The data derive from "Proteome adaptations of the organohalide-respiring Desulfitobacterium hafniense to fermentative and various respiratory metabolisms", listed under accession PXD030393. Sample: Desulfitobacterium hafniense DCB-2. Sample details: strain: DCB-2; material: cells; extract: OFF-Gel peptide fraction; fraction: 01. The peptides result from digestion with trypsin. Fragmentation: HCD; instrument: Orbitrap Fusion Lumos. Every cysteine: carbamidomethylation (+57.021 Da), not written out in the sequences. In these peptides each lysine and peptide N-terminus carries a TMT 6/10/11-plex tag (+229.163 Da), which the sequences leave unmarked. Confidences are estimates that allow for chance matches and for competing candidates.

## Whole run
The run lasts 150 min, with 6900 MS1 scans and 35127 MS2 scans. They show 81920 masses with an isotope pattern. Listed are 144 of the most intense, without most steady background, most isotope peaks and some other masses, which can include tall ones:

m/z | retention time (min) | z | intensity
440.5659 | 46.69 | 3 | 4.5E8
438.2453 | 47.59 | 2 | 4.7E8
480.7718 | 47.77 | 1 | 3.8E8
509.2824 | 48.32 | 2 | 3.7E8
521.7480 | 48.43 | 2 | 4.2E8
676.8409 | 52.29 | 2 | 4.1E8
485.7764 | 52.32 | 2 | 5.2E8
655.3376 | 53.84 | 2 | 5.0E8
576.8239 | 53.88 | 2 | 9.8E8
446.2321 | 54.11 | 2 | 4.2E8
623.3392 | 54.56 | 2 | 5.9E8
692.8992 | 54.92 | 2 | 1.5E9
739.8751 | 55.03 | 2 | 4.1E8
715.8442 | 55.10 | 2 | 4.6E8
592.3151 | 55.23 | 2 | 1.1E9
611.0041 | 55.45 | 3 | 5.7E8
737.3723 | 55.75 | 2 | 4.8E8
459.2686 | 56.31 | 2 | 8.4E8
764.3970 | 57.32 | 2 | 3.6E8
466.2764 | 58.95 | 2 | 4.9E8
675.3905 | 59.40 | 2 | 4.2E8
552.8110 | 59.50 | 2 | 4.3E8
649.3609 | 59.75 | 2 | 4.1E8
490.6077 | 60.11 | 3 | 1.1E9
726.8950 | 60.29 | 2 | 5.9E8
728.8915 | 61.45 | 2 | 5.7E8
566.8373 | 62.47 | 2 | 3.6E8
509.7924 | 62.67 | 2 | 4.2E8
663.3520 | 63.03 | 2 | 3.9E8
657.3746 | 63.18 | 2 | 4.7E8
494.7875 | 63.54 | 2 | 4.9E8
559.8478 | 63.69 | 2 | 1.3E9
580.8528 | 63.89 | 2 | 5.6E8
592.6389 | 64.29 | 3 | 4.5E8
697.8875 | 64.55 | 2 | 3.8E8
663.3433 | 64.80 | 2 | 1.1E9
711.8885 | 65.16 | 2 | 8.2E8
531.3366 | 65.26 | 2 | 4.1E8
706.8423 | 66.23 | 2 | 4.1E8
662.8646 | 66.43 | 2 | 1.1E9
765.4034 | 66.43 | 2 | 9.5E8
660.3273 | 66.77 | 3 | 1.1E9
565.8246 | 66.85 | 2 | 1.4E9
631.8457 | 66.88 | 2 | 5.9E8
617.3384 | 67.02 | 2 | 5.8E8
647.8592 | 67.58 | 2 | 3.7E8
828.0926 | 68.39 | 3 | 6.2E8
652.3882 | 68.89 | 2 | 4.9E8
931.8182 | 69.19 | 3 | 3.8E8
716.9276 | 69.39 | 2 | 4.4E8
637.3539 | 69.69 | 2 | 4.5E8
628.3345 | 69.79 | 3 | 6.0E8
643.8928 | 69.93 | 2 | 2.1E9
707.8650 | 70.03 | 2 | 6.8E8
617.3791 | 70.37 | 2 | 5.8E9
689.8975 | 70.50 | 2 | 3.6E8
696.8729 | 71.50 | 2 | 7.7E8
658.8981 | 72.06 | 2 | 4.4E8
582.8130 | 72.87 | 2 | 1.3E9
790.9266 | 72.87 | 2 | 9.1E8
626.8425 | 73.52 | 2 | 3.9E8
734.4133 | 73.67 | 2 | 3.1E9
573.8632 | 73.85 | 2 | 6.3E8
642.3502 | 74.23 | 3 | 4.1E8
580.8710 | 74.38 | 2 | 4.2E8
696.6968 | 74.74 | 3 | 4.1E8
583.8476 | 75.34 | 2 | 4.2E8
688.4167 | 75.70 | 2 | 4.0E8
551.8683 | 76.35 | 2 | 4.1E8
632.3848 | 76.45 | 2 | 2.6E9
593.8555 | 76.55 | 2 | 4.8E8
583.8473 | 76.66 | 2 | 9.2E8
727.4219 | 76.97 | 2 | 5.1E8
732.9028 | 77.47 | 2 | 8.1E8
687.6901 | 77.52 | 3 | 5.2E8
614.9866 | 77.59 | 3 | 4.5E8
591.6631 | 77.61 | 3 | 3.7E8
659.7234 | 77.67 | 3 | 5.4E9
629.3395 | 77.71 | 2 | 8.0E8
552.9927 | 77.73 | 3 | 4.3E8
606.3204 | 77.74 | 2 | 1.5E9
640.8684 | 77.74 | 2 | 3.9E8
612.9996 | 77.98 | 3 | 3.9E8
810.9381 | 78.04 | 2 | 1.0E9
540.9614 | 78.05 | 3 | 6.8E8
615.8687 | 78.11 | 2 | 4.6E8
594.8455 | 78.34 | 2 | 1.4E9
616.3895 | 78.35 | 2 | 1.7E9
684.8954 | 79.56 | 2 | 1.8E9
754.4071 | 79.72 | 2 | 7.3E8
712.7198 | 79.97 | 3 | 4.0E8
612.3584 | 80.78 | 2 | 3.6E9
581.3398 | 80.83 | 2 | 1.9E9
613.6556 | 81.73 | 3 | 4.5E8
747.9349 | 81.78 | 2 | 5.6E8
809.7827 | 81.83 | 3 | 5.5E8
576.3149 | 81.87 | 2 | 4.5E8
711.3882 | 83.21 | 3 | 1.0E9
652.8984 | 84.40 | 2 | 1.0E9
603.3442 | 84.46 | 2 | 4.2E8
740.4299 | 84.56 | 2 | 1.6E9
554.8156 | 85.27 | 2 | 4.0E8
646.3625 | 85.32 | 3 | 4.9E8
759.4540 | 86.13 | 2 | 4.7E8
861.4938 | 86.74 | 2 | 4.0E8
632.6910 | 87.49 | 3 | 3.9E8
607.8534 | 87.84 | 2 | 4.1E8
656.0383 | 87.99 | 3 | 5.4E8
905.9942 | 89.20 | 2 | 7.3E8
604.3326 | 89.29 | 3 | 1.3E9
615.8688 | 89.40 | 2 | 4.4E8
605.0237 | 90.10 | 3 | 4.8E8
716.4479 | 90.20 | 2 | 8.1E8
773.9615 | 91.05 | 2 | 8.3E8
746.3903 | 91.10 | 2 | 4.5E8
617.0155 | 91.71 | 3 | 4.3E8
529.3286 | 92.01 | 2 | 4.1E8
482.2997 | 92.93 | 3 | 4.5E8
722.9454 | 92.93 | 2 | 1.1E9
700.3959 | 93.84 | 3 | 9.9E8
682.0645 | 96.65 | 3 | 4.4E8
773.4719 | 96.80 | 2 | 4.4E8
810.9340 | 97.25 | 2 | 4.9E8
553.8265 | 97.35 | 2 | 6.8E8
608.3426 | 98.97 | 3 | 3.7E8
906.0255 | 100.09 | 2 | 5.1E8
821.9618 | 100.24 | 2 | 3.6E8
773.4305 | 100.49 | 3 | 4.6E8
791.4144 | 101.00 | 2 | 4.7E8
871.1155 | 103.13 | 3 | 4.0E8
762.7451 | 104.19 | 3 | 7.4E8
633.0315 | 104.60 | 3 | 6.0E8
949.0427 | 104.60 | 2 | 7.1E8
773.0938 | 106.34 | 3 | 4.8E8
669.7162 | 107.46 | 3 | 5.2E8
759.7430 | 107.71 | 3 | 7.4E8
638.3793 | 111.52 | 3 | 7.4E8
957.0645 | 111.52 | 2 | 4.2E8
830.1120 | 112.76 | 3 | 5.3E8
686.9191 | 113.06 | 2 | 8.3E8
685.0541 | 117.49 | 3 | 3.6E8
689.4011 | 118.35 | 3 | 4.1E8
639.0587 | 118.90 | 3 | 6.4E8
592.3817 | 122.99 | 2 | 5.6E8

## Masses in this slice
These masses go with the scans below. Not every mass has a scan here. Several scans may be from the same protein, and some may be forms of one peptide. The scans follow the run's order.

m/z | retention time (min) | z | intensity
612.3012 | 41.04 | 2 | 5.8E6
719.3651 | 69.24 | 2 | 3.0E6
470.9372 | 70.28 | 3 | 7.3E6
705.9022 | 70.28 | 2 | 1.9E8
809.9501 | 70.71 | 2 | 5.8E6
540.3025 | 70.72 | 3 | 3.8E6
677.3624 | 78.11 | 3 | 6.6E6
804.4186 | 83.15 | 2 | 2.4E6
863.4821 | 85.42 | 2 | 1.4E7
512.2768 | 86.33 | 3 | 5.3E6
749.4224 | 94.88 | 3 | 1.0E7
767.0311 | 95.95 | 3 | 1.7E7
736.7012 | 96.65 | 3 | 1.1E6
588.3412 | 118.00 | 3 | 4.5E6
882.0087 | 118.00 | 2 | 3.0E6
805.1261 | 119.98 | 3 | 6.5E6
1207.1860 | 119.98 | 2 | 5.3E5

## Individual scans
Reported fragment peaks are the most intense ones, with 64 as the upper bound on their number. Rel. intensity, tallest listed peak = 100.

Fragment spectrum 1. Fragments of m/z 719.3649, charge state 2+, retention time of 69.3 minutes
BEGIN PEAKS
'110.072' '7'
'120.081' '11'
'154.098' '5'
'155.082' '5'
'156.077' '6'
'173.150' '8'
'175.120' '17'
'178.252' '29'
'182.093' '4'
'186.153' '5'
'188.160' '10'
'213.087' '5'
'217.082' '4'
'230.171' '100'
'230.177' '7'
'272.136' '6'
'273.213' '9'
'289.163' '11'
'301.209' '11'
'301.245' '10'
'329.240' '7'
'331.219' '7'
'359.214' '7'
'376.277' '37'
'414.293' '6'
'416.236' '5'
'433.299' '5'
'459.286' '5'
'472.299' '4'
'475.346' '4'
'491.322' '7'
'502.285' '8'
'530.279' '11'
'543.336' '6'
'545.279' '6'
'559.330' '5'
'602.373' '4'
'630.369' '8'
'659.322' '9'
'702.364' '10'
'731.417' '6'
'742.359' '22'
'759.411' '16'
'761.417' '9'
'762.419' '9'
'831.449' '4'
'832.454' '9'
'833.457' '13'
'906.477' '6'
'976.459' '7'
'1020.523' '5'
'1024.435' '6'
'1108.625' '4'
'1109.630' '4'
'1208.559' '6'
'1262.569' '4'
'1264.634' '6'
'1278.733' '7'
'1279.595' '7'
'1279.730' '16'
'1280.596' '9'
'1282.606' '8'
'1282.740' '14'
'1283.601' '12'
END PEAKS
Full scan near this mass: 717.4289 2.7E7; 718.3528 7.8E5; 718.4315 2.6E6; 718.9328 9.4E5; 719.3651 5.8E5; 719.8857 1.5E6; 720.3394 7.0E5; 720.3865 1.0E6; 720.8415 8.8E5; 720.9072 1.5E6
Proposed peptides:
1. ALSEEFNENR [near certain]
From: Lysine 2,3-aminomutase YodO family protein (Dhaf_1337, B8G275)
Assignments:
m/z 120.081: F immonium
m/z 175.120: y(1)
m/z 230.171: cleaved tag
m/z 272.136: y(2)-NH3
m/z 273.213: a(1)
m/z 289.163: y(2)
m/z 301.209: b(1)
m/z 414.293: b(2)
m/z 602.373: a(4)
m/z 630.369: b(4)
m/z 731.417: a(5)
m/z 759.411: b(5)
m/z 906.477: b(6)
m/z 1020.523: b(7)
m/z 1024.435: y(8)

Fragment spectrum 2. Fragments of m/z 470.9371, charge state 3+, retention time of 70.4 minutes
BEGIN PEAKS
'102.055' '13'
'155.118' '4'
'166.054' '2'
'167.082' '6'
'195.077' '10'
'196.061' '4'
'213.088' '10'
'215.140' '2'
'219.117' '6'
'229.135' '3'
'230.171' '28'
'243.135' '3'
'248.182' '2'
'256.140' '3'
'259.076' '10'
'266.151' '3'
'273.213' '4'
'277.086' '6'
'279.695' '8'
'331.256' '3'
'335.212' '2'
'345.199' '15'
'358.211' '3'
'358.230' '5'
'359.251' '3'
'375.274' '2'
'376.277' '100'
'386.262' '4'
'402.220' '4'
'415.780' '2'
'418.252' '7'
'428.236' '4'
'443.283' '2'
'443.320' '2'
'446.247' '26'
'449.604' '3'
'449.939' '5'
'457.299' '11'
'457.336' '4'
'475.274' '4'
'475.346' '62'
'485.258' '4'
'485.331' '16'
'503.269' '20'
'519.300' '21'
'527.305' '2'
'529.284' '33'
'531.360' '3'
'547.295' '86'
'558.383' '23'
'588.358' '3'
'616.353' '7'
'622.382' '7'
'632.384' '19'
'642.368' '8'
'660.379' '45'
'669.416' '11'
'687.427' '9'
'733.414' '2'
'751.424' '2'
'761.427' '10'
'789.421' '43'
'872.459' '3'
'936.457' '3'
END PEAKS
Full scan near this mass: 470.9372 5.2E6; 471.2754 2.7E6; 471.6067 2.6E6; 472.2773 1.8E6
Proposed peptides:
1. DTTLEM[Oxidation]VK [near certain]
From: CheC domain protein (Dhaf_2263, B8FST3)
Assignments:
m/z 102.055: E immonium
m/z 215.140: int TL
m/z 230.171: cleaved tag
m/z 243.135: int LE
m/z 259.076: int EM[Oxidation]-H2O
m/z 277.086: int EM[Oxidation]
m/z 345.199: b(1)
m/z 359.251: y(1)-NH3
m/z 376.277: y(1)
m/z 418.252: a(2)
m/z 428.236: b(2)-H2O
m/z 446.247: b(2)
m/z 449.604: prec-CH4SO+++
m/z 449.939: prec-CH4SO+++ isotope
m/z 457.336: y(2)-H2O
m/z 475.346: y(2)
m/z 519.300: a(3)
m/z 529.284: b(3)-H2O
m/z 547.295: b(3)
m/z 558.383: y(3)-CH4SO
m/z 622.382: y(3)
m/z 632.384: a(4)
m/z 642.368: b(4)-H2O
m/z 660.379: b(4)
m/z 687.427: y(4)-CH4SO
m/z 733.414: y(4)-H2O
m/z 751.424: y(4)
m/z 761.427: a(5)
m/z 789.421: b(5)
m/z 872.459: b(6)-CH4SO
m/z 936.457: b(6)

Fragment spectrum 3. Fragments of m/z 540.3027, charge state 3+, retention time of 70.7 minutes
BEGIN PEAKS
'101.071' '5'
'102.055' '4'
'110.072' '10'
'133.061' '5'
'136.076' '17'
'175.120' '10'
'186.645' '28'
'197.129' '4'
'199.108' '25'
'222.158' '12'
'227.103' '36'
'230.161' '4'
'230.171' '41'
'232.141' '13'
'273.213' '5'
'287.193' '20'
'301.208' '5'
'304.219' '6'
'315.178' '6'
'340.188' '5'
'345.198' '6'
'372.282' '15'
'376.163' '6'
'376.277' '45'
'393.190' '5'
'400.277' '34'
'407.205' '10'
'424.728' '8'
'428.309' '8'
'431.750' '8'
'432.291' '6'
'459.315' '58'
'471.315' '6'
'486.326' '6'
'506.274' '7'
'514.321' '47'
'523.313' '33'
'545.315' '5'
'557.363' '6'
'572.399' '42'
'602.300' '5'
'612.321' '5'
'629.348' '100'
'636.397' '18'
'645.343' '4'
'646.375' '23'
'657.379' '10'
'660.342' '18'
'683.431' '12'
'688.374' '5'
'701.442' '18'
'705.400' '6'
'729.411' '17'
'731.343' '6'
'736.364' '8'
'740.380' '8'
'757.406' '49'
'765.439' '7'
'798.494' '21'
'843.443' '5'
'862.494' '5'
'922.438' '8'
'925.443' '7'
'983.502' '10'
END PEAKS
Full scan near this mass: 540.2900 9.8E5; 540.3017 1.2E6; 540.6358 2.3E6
Proposed peptides:
1. GINDQPEIM[Oxidation]K [near certain]
From: Lysine 2,3-aminomutase YodO family protein (Dhaf_1337, B8G275)
Assignments:
m/z 101.071: Q immonium
m/z 102.055: E immonium
m/z 199.108: int PE-CO
m/z 227.103: int PE
m/z 230.171: cleaved tag
m/z 287.193: b(1)
m/z 340.188: int PEI
m/z 372.282: a(2)
m/z 376.277: y(1)
m/z 400.277: b(2)
m/z 431.750: y(5)++
m/z 459.315: y(2)-CH4SO
m/z 486.326: a(3)
m/z 514.321: b(3)
m/z 523.313: y(2)
m/z 572.399: y(3)-CH4SO
m/z 612.321: b(4)-NH3
m/z 629.348: b(4)
m/z 636.397: y(3)
m/z 701.442: y(4)-CH4SO
m/z 729.411: a(5)
m/z 740.380: b(5)-NH3
m/z 757.406: b(5)
m/z 765.439: y(4)
m/z 798.494: y(5)-CH4SO
m/z 862.494: y(5)
m/z 983.502: b(7)

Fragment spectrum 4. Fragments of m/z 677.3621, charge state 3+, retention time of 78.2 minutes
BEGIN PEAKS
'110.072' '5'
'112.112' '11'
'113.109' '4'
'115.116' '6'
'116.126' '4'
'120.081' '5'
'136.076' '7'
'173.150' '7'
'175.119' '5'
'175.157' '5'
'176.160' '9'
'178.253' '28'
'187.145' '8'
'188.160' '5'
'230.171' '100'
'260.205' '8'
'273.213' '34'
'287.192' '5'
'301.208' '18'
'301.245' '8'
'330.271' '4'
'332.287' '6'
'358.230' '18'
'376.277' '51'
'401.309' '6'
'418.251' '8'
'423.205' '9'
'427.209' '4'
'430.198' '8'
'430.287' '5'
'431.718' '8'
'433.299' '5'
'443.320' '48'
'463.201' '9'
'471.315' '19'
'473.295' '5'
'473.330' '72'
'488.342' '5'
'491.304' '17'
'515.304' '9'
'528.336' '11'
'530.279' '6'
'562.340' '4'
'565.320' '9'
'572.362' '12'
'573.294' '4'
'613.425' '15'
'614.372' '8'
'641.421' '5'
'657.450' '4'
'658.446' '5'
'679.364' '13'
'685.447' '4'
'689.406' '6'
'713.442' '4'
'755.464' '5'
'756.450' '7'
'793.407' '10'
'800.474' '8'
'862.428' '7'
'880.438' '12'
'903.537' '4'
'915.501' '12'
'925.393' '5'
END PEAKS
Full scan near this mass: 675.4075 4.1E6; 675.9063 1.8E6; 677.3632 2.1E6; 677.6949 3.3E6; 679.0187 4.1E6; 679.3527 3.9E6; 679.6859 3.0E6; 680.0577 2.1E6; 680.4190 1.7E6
Proposed peptides: no confident match

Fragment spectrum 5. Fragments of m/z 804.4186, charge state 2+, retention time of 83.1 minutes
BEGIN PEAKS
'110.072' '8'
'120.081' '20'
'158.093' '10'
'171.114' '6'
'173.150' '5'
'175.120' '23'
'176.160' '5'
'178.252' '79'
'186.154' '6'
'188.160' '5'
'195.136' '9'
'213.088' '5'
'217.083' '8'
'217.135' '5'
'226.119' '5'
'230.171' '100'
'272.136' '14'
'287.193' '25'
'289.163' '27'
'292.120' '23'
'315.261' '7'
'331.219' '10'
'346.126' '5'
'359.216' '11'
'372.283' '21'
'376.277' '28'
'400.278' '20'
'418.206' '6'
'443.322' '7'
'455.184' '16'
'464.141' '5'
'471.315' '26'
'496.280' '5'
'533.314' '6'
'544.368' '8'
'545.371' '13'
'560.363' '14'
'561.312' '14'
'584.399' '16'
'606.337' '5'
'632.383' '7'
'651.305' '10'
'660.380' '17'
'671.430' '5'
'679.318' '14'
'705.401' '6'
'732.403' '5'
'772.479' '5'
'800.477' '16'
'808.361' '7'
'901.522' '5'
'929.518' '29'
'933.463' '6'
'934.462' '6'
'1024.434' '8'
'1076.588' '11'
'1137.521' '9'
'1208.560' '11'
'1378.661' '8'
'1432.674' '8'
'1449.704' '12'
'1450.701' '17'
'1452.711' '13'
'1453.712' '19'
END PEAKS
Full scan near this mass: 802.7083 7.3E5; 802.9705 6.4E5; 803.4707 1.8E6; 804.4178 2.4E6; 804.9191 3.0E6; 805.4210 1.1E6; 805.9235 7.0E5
Relative to scan 1, this peptide measures about 170.11 Da heavier. The peaks in common include scan 1's y(1), y(2) and y(8). Moved by the same mass: that scan's b(1) to 471.315 (b(3) here), b(2) to 584.399 (b(4) here), b(4) to 800.477 (b(6) here), b(5) to 929.518 (b(7) here), b(6) to 1076.588 (b(8) here).
Proposed peptides:
1. GLALSEEFNENR [near certain]
From: Lysine 2,3-aminomutase YodO family protein (Dhaf_1337, B8G275)
Assignments:
m/z 120.081: F immonium
m/z 158.093: y(1)-NH3
m/z 175.120: y(1)
m/z 230.171: cleaved tag
m/z 272.136: y(2)-NH3
m/z 287.193: b(1)
m/z 289.163: y(2)
m/z 346.126: int SEE
m/z 372.283: a(2)
m/z 400.278: b(2)
m/z 418.206: y(3)
m/z 443.322: a(3)
m/z 471.315: b(3)
m/z 584.399: b(4)
m/z 671.430: b(5)
m/z 679.318: y(5)
m/z 772.479: a(6)
m/z 800.477: b(6)
m/z 808.361: y(6)
m/z 901.522: a(7)
m/z 929.518: b(7)
m/z 1024.434: y(8)
m/z 1076.588: b(8)
m/z 1137.521: y(9)
m/z 1208.560: y(10)

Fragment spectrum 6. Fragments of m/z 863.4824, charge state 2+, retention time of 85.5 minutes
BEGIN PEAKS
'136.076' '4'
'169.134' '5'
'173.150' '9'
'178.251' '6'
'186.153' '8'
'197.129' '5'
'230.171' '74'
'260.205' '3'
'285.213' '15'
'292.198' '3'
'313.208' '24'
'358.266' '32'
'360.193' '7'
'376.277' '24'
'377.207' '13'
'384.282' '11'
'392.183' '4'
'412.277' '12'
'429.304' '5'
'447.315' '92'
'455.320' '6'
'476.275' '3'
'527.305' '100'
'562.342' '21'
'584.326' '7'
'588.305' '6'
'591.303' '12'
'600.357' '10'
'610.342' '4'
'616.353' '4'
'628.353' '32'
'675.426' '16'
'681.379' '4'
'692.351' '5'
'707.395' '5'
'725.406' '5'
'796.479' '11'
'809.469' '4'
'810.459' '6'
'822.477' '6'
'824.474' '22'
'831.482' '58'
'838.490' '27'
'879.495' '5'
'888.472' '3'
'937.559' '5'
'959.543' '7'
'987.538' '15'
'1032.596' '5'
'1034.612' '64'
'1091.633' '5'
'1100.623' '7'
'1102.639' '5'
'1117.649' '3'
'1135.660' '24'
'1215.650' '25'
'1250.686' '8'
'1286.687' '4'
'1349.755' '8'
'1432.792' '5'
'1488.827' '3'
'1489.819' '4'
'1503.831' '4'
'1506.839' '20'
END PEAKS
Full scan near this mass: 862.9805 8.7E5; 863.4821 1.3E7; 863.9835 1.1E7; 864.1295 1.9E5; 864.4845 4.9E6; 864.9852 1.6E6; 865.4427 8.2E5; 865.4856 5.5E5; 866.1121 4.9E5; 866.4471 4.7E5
Proposed peptides: none found

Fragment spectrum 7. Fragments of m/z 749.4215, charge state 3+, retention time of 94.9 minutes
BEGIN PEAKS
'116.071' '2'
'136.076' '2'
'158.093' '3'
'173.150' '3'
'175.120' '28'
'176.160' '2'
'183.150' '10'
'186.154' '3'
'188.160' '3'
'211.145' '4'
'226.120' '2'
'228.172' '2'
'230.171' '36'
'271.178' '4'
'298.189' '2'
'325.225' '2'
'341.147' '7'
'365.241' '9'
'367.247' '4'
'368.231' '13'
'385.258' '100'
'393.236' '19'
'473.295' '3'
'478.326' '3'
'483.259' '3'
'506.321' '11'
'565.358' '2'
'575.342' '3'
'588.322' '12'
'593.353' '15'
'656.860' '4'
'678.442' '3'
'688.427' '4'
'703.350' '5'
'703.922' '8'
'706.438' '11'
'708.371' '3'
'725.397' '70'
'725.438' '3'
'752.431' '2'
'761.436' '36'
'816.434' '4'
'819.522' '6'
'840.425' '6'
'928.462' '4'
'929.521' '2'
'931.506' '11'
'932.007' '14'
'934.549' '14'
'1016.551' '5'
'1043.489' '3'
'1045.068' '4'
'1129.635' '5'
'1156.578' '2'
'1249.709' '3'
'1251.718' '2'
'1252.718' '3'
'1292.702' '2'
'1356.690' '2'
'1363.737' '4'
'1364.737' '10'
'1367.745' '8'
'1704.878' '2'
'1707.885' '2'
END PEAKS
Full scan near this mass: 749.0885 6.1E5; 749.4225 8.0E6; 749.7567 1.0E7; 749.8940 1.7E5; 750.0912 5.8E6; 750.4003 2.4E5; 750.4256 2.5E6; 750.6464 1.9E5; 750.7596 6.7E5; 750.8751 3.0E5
Proposed peptides:
1. YLSLIDKDDPQDPIR [near certain]
From: Lysine 2,3-aminomutase YodO family protein (Dhaf_1337, B8G275)
Assignments:
m/z 136.076: Y immonium
m/z 158.093: y(1)-NH3
m/z 175.120: y(1)
m/z 183.150: int PI-CO
m/z 211.145: int PI
m/z 226.120: int PQ
m/z 230.171: cleaved tag
m/z 271.178: y(2)-NH3
m/z 341.147: int DPQ
m/z 365.241: a(1)
m/z 367.247: y(3)-H2O
m/z 368.231: y(3)-NH3
m/z 385.258: y(3)
m/z 393.236: b(1)
m/z 473.295: int DK
m/z 478.326: a(2)
m/z 483.259: y(4)-NH3
m/z 506.321: b(2)
m/z 565.358: a(3)
m/z 575.342: b(3)-H2O
m/z 588.322: int DKD
m/z 593.353: b(3)
m/z 656.860: y(9)++
m/z 678.442: a(4)
m/z 688.427: b(4)-H2O
m/z 703.350: int DKDD
m/z 703.922: b(8)++
m/z 706.438: b(4)
m/z 708.371: y(6)-NH3
m/z 725.397: y(6)
m/z 752.431: b(9)-H2O++
m/z 761.436: b(9)++
m/z 819.522: b(5)
m/z 840.425: y(7)
m/z 931.506: b(12)++
m/z 932.007: b(12)++ isotope
m/z 934.549: b(6)

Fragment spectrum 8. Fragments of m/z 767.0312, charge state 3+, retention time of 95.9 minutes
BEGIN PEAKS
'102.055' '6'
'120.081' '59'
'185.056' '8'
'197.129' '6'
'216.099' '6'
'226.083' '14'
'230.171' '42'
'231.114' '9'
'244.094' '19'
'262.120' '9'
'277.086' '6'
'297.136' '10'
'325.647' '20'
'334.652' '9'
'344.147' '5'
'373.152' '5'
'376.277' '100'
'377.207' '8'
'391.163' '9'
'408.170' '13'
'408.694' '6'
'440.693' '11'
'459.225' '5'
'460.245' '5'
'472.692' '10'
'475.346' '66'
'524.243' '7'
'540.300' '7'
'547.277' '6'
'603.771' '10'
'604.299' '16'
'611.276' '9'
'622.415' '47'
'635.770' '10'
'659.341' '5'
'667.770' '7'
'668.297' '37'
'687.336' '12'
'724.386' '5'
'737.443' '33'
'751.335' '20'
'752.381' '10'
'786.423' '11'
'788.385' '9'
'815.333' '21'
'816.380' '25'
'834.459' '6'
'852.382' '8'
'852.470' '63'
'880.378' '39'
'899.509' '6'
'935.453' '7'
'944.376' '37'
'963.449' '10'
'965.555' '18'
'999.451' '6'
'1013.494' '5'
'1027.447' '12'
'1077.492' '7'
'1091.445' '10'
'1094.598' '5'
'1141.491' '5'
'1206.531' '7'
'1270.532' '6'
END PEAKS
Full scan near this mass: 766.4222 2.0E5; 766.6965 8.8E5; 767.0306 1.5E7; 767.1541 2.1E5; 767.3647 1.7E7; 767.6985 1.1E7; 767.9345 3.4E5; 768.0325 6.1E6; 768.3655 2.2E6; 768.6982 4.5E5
Proposed peptides:
1. M[Dioxidation]MSGM[Oxidation]EFNEIDDFVK [toss-up]
2. MM[Dioxidation]SGM[Oxidation]EFNEIDDFVK [toss-up]
From: CheC domain protein (Dhaf_2263, B8FST3)
Assignments under the best match:
m/z 102.055: E immonium
m/z 120.081: F immonium
m/z 216.099: int NE-CO
m/z 226.083: int NE-H2O
m/z 230.171: cleaved tag
m/z 244.094: int NE
m/z 262.120: int FN
m/z 277.086: int M[Oxidation]E
m/z 344.147: int IDD
m/z 373.152: int EFN-H2O
m/z 376.277: y(1)
m/z 391.163: int EFN
m/z 475.346: y(2)
m/z 524.243: b(2)
m/z 611.276: b(3)
m/z 622.415: y(3)
m/z 668.297: b(4)
m/z 737.443: y(4)
m/z 751.335: b(5)-CH4SO
m/z 815.333: b(5)
m/z 834.459: y(5)-H2O
m/z 852.470: y(5)
m/z 880.378: b(6)-CH4SO
m/z 944.376: b(6)
m/z 965.555: y(6)
m/z 1027.447: b(7)-CH4SO
m/z 1091.445: b(7)
m/z 1094.598: y(7)
m/z 1141.491: b(8)-CH4SO
m/z 1270.532: b(9)-CH4SO

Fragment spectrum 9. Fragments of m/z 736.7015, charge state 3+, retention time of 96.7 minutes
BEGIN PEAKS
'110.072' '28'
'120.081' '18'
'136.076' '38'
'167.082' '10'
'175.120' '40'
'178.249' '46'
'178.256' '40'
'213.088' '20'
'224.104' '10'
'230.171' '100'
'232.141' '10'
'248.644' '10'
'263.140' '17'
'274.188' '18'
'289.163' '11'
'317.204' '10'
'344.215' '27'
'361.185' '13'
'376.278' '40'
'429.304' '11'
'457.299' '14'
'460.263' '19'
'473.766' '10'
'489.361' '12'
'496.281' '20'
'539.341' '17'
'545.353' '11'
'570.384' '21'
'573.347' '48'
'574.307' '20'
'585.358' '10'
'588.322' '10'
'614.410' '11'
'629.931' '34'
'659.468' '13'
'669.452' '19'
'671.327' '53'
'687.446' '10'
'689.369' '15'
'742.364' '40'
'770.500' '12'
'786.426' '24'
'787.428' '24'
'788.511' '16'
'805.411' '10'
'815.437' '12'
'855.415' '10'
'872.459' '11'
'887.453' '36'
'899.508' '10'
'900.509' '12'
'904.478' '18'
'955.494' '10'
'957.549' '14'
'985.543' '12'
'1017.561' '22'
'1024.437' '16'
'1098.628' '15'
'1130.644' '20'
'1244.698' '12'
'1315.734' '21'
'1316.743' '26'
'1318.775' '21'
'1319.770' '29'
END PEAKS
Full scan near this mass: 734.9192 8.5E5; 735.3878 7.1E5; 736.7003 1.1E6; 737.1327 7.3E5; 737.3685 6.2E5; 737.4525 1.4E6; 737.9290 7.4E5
Against scan 5, this peptide measures about 600.26 Da heavier. Shared peaks include scan 5's y(1), y(2) and y(8). Shifted by that mass: scan 5's b(1) to 887.453 (b(6) here).
Proposed peptides:
1. ETIPCGLALSEEFNENR [likely]
From: Lysine 2,3-aminomutase YodO family protein (Dhaf_1337, B8G275), if the peptide is right
Assignments:
m/z 120.081: F immonium
m/z 175.120: y(1)
m/z 230.171: cleaved tag
m/z 289.163: y(2)
m/z 460.263: b(2)
m/z 545.353: a(3)
m/z 573.347: b(3)
m/z 887.453: b(6)
m/z 1024.437: y(8)

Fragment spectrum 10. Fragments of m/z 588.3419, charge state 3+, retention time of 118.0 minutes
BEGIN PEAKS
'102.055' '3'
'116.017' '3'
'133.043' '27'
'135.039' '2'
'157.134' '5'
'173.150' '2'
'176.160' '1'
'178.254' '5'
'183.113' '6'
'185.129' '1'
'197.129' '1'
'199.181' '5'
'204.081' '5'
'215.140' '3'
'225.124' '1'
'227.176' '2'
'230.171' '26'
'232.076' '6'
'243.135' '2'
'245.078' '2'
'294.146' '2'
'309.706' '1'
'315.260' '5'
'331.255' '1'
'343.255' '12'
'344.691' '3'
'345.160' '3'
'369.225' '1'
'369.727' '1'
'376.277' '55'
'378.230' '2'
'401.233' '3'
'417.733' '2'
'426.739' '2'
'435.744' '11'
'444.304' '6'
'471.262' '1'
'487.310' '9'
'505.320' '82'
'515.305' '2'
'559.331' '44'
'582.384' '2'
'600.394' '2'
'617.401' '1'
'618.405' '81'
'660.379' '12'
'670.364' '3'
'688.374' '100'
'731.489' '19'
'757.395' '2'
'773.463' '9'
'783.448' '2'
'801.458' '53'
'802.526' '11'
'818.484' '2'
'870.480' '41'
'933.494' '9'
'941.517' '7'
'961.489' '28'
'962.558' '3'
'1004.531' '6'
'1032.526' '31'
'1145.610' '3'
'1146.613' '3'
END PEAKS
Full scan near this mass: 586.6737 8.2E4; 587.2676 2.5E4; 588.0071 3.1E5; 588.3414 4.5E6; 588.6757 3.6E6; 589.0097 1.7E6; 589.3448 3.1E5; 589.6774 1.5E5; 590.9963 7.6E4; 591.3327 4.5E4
Proposed peptides:
1. ITDELCAILEK [near certain]
From: Lysine 2,3-aminomutase YodO family protein (Dhaf_1337, B8G275)
Assignments:
m/z 102.055: E immonium
m/z 133.043: C(cam) immonium
m/z 157.134: int AI-CO
m/z 185.129: int AI
m/z 199.181: int IL-CO
m/z 204.081: int CA-CO
m/z 215.140: int EL-CO
m/z 225.124: int EL-H2O
m/z 227.176: int IL
m/z 230.171: cleaved tag
m/z 232.076: int CA
m/z 243.135: int EL
m/z 245.078: int DE
m/z 309.706: y(3)++
m/z 315.260: a(1)
m/z 343.255: b(1)
m/z 345.160: int LCA
m/z 376.277: y(1)
m/z 444.304: b(2)
m/z 487.310: y(2)-H2O
m/z 505.320: y(2)
m/z 559.331: b(3)
m/z 600.394: y(3)-H2O
m/z 618.405: y(3)
m/z 660.379: a(4)
m/z 670.364: b(4)-H2O
m/z 688.374: b(4)
m/z 731.489: y(4)
m/z 773.463: a(5)
m/z 783.448: b(5)-H2O
m/z 801.458: b(5)
m/z 802.526: y(5)
m/z 933.494: a(6)
m/z 961.489: b(6)
m/z 962.558: y(6)
m/z 1004.531: a(7)
m/z 1032.526: b(7)
m/z 1145.610: b(8)
m/z 1146.613: b(8) isotope

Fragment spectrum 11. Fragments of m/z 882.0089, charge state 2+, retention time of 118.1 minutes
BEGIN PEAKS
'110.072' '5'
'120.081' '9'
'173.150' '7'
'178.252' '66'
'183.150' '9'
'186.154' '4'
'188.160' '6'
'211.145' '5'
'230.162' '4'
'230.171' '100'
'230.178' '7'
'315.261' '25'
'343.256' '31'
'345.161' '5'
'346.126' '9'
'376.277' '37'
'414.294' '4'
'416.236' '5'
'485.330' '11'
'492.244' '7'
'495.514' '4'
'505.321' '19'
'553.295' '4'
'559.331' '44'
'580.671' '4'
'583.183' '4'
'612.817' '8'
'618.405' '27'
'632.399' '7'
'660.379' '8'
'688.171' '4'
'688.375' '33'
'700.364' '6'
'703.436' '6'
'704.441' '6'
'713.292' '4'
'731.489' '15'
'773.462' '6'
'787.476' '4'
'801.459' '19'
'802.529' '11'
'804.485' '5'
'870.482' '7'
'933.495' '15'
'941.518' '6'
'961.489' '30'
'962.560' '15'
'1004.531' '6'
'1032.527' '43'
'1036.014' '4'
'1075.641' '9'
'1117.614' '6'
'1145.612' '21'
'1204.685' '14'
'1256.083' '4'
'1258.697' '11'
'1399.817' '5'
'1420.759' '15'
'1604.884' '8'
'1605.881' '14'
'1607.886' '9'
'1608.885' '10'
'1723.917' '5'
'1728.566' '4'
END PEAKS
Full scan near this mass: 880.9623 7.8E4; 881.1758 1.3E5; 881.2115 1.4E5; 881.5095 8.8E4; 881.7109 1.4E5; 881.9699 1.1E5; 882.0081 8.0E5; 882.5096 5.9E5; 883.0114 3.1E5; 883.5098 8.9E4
The same neutral mass as scan 10, in a different charge state and at about the same time. Recurring here: scan 10's b(7), b(8), y(1), y(2), y(3), y(4), y(5) and y(6).
Proposed peptides:
1. ITDELCAILEK [near certain]
From: Lysine 2,3-aminomutase YodO family protein (Dhaf_1337, B8G275)
Assignments:
m/z 230.171: cleaved tag
m/z 315.261: a(1)
m/z 343.256: b(1)
m/z 345.161: int LCA
m/z 346.126: int TDE
m/z 376.277: y(1)
m/z 505.321: y(2)
m/z 559.331: b(3)
m/z 618.405: y(3)
m/z 660.379: a(4)
m/z 688.375: b(4)
m/z 731.489: y(4)
m/z 773.462: a(5)
m/z 801.459: b(5)
m/z 802.529: y(5)
m/z 933.495: a(6)
m/z 961.489: b(6)
m/z 962.560: y(6)
m/z 1004.531: a(7)
m/z 1032.527: b(7)
m/z 1075.641: y(7)
m/z 1117.614: a(8)
m/z 1145.612: b(8)
m/z 1204.685: y(8)
m/z 1258.697: b(9)
m/z 1420.759: y(10)

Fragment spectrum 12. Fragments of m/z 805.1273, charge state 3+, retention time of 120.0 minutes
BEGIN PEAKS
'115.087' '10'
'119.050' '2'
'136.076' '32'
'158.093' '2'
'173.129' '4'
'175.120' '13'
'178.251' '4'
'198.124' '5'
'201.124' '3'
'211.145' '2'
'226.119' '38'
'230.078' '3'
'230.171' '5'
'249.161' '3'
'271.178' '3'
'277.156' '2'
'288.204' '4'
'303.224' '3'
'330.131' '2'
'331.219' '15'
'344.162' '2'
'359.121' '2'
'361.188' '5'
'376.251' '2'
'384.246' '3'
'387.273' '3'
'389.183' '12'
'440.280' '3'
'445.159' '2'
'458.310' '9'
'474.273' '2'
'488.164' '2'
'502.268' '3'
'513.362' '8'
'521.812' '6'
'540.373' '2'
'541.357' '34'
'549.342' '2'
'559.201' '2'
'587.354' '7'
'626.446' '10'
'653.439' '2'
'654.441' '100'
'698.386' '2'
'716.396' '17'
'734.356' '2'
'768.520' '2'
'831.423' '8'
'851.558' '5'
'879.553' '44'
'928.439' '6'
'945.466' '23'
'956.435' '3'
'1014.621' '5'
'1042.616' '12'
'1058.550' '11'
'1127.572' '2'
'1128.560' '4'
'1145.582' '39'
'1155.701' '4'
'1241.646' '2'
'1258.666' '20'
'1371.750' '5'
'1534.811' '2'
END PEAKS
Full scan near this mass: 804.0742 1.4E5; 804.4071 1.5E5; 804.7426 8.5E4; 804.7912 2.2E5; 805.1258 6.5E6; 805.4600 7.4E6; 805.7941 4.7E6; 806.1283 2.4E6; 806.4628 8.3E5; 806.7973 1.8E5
Proposed peptides:
1. TPILPQYLISLNDEEAVIR [near certain]
From: Lysine 2,3-aminomutase YodO family protein (Dhaf_1337, B8G275)
Assignments:
m/z 136.076: Y immonium
m/z 158.093: y(1)-NH3
m/z 173.129: int IS-CO
m/z 175.120: y(1)
m/z 198.124: int PQ-CO
m/z 201.124: int IS
m/z 211.145: int PI
m/z 226.119: int PQ
m/z 230.078: int ND
m/z 230.171: cleaved tag
m/z 249.161: int YL-CO
m/z 271.178: y(2)-NH3
m/z 277.156: int YL
m/z 288.204: y(2)
m/z 303.224: a(1)
m/z 330.131: int EEA
m/z 331.219: b(1)
m/z 359.121: int NDE
m/z 387.273: y(3)
m/z 389.183: int PQY
m/z 445.159: int DEEA
m/z 458.310: y(4)
m/z 488.164: int NDEE
m/z 502.268: int LPQY
m/z 513.362: a(3)
m/z 541.357: b(3)
m/z 549.342: int PILPQ
m/z 587.354: y(5)
m/z 626.446: a(4)
m/z 654.441: b(4)
m/z 698.386: y(6)-H2O
m/z 716.396: y(6)
m/z 831.423: y(7)
m/z 851.558: a(6)
m/z 879.553: b(6)
m/z 928.439: y(8)-NH3
m/z 945.466: y(8)
m/z 1014.621: a(7)
m/z 1042.616: b(7)
m/z 1058.550: y(9)
m/z 1127.572: y(10)-H2O
m/z 1128.560: y(10)-NH3
m/z 1145.582: y(10)
m/z 1155.701: b(8)
m/z 1241.646: y(11)-NH3
m/z 1258.666: y(11)
m/z 1371.750: y(12)
m/z 1534.811: y(13)

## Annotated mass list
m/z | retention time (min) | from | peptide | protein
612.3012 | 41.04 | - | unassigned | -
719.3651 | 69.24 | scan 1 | ALSEEFNENR | Lysine 2,3-aminomutase YodO family protein (B8G275)
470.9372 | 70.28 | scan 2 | DTTLEM[Oxidation]VK | CheC domain protein (B8FST3)
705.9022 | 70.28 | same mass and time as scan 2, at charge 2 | DTTLEM[Oxidation]VK | CheC domain protein (B8FST3)
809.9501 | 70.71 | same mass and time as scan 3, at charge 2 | GINDQPEIM[Oxidation]K | Lysine 2,3-aminomutase YodO family protein (B8G275)
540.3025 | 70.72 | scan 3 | GINDQPEIM[Oxidation]K | Lysine 2,3-aminomutase YodO family protein (B8G275)
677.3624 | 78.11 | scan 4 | unassigned | -
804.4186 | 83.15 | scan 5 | GLALSEEFNENR | Lysine 2,3-aminomutase YodO family protein (B8G275)
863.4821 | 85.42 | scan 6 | unassigned | -
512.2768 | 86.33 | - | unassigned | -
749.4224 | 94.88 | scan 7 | YLSLIDKDDPQDPIR | Lysine 2,3-aminomutase YodO family protein (B8G275)
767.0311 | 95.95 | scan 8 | M[Dioxidation]MSGM[Oxidation]EFNEIDDFVK (site uncertain) | CheC domain protein (B8FST3)
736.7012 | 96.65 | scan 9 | ETIPCGLALSEEFNENR (uncertain) | Lysine 2,3-aminomutase YodO family protein (B8G275), if the peptide is right
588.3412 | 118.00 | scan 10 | ITDELCAILEK | Lysine 2,3-aminomutase YodO family protein (B8G275)
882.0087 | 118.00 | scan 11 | ITDELCAILEK | Lysine 2,3-aminomutase YodO family protein (B8G275)
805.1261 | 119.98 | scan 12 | TPILPQYLISLNDEEAVIR | Lysine 2,3-aminomutase YodO family protein (B8G275)
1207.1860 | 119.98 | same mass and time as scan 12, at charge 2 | TPILPQYLISLNDEEAVIR | Lysine 2,3-aminomutase YodO family protein (B8G275)

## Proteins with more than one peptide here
- Scans 1, 3, 5, 7, 10, 11 and 12: 6 peptides of Lysine 2,3-aminomutase YodO family protein (Dhaf_1337, B8G275). These scans cover residues 38-49, 109-123, 256-266, 309-318 and 383-401 of its 413 residues. Scan 9 may belong here too.
- Scans 2 and 8: 2 peptides of CheC domain protein (Dhaf_2263, B8FST3). These scans cover residues 65-87 of its 152 residues.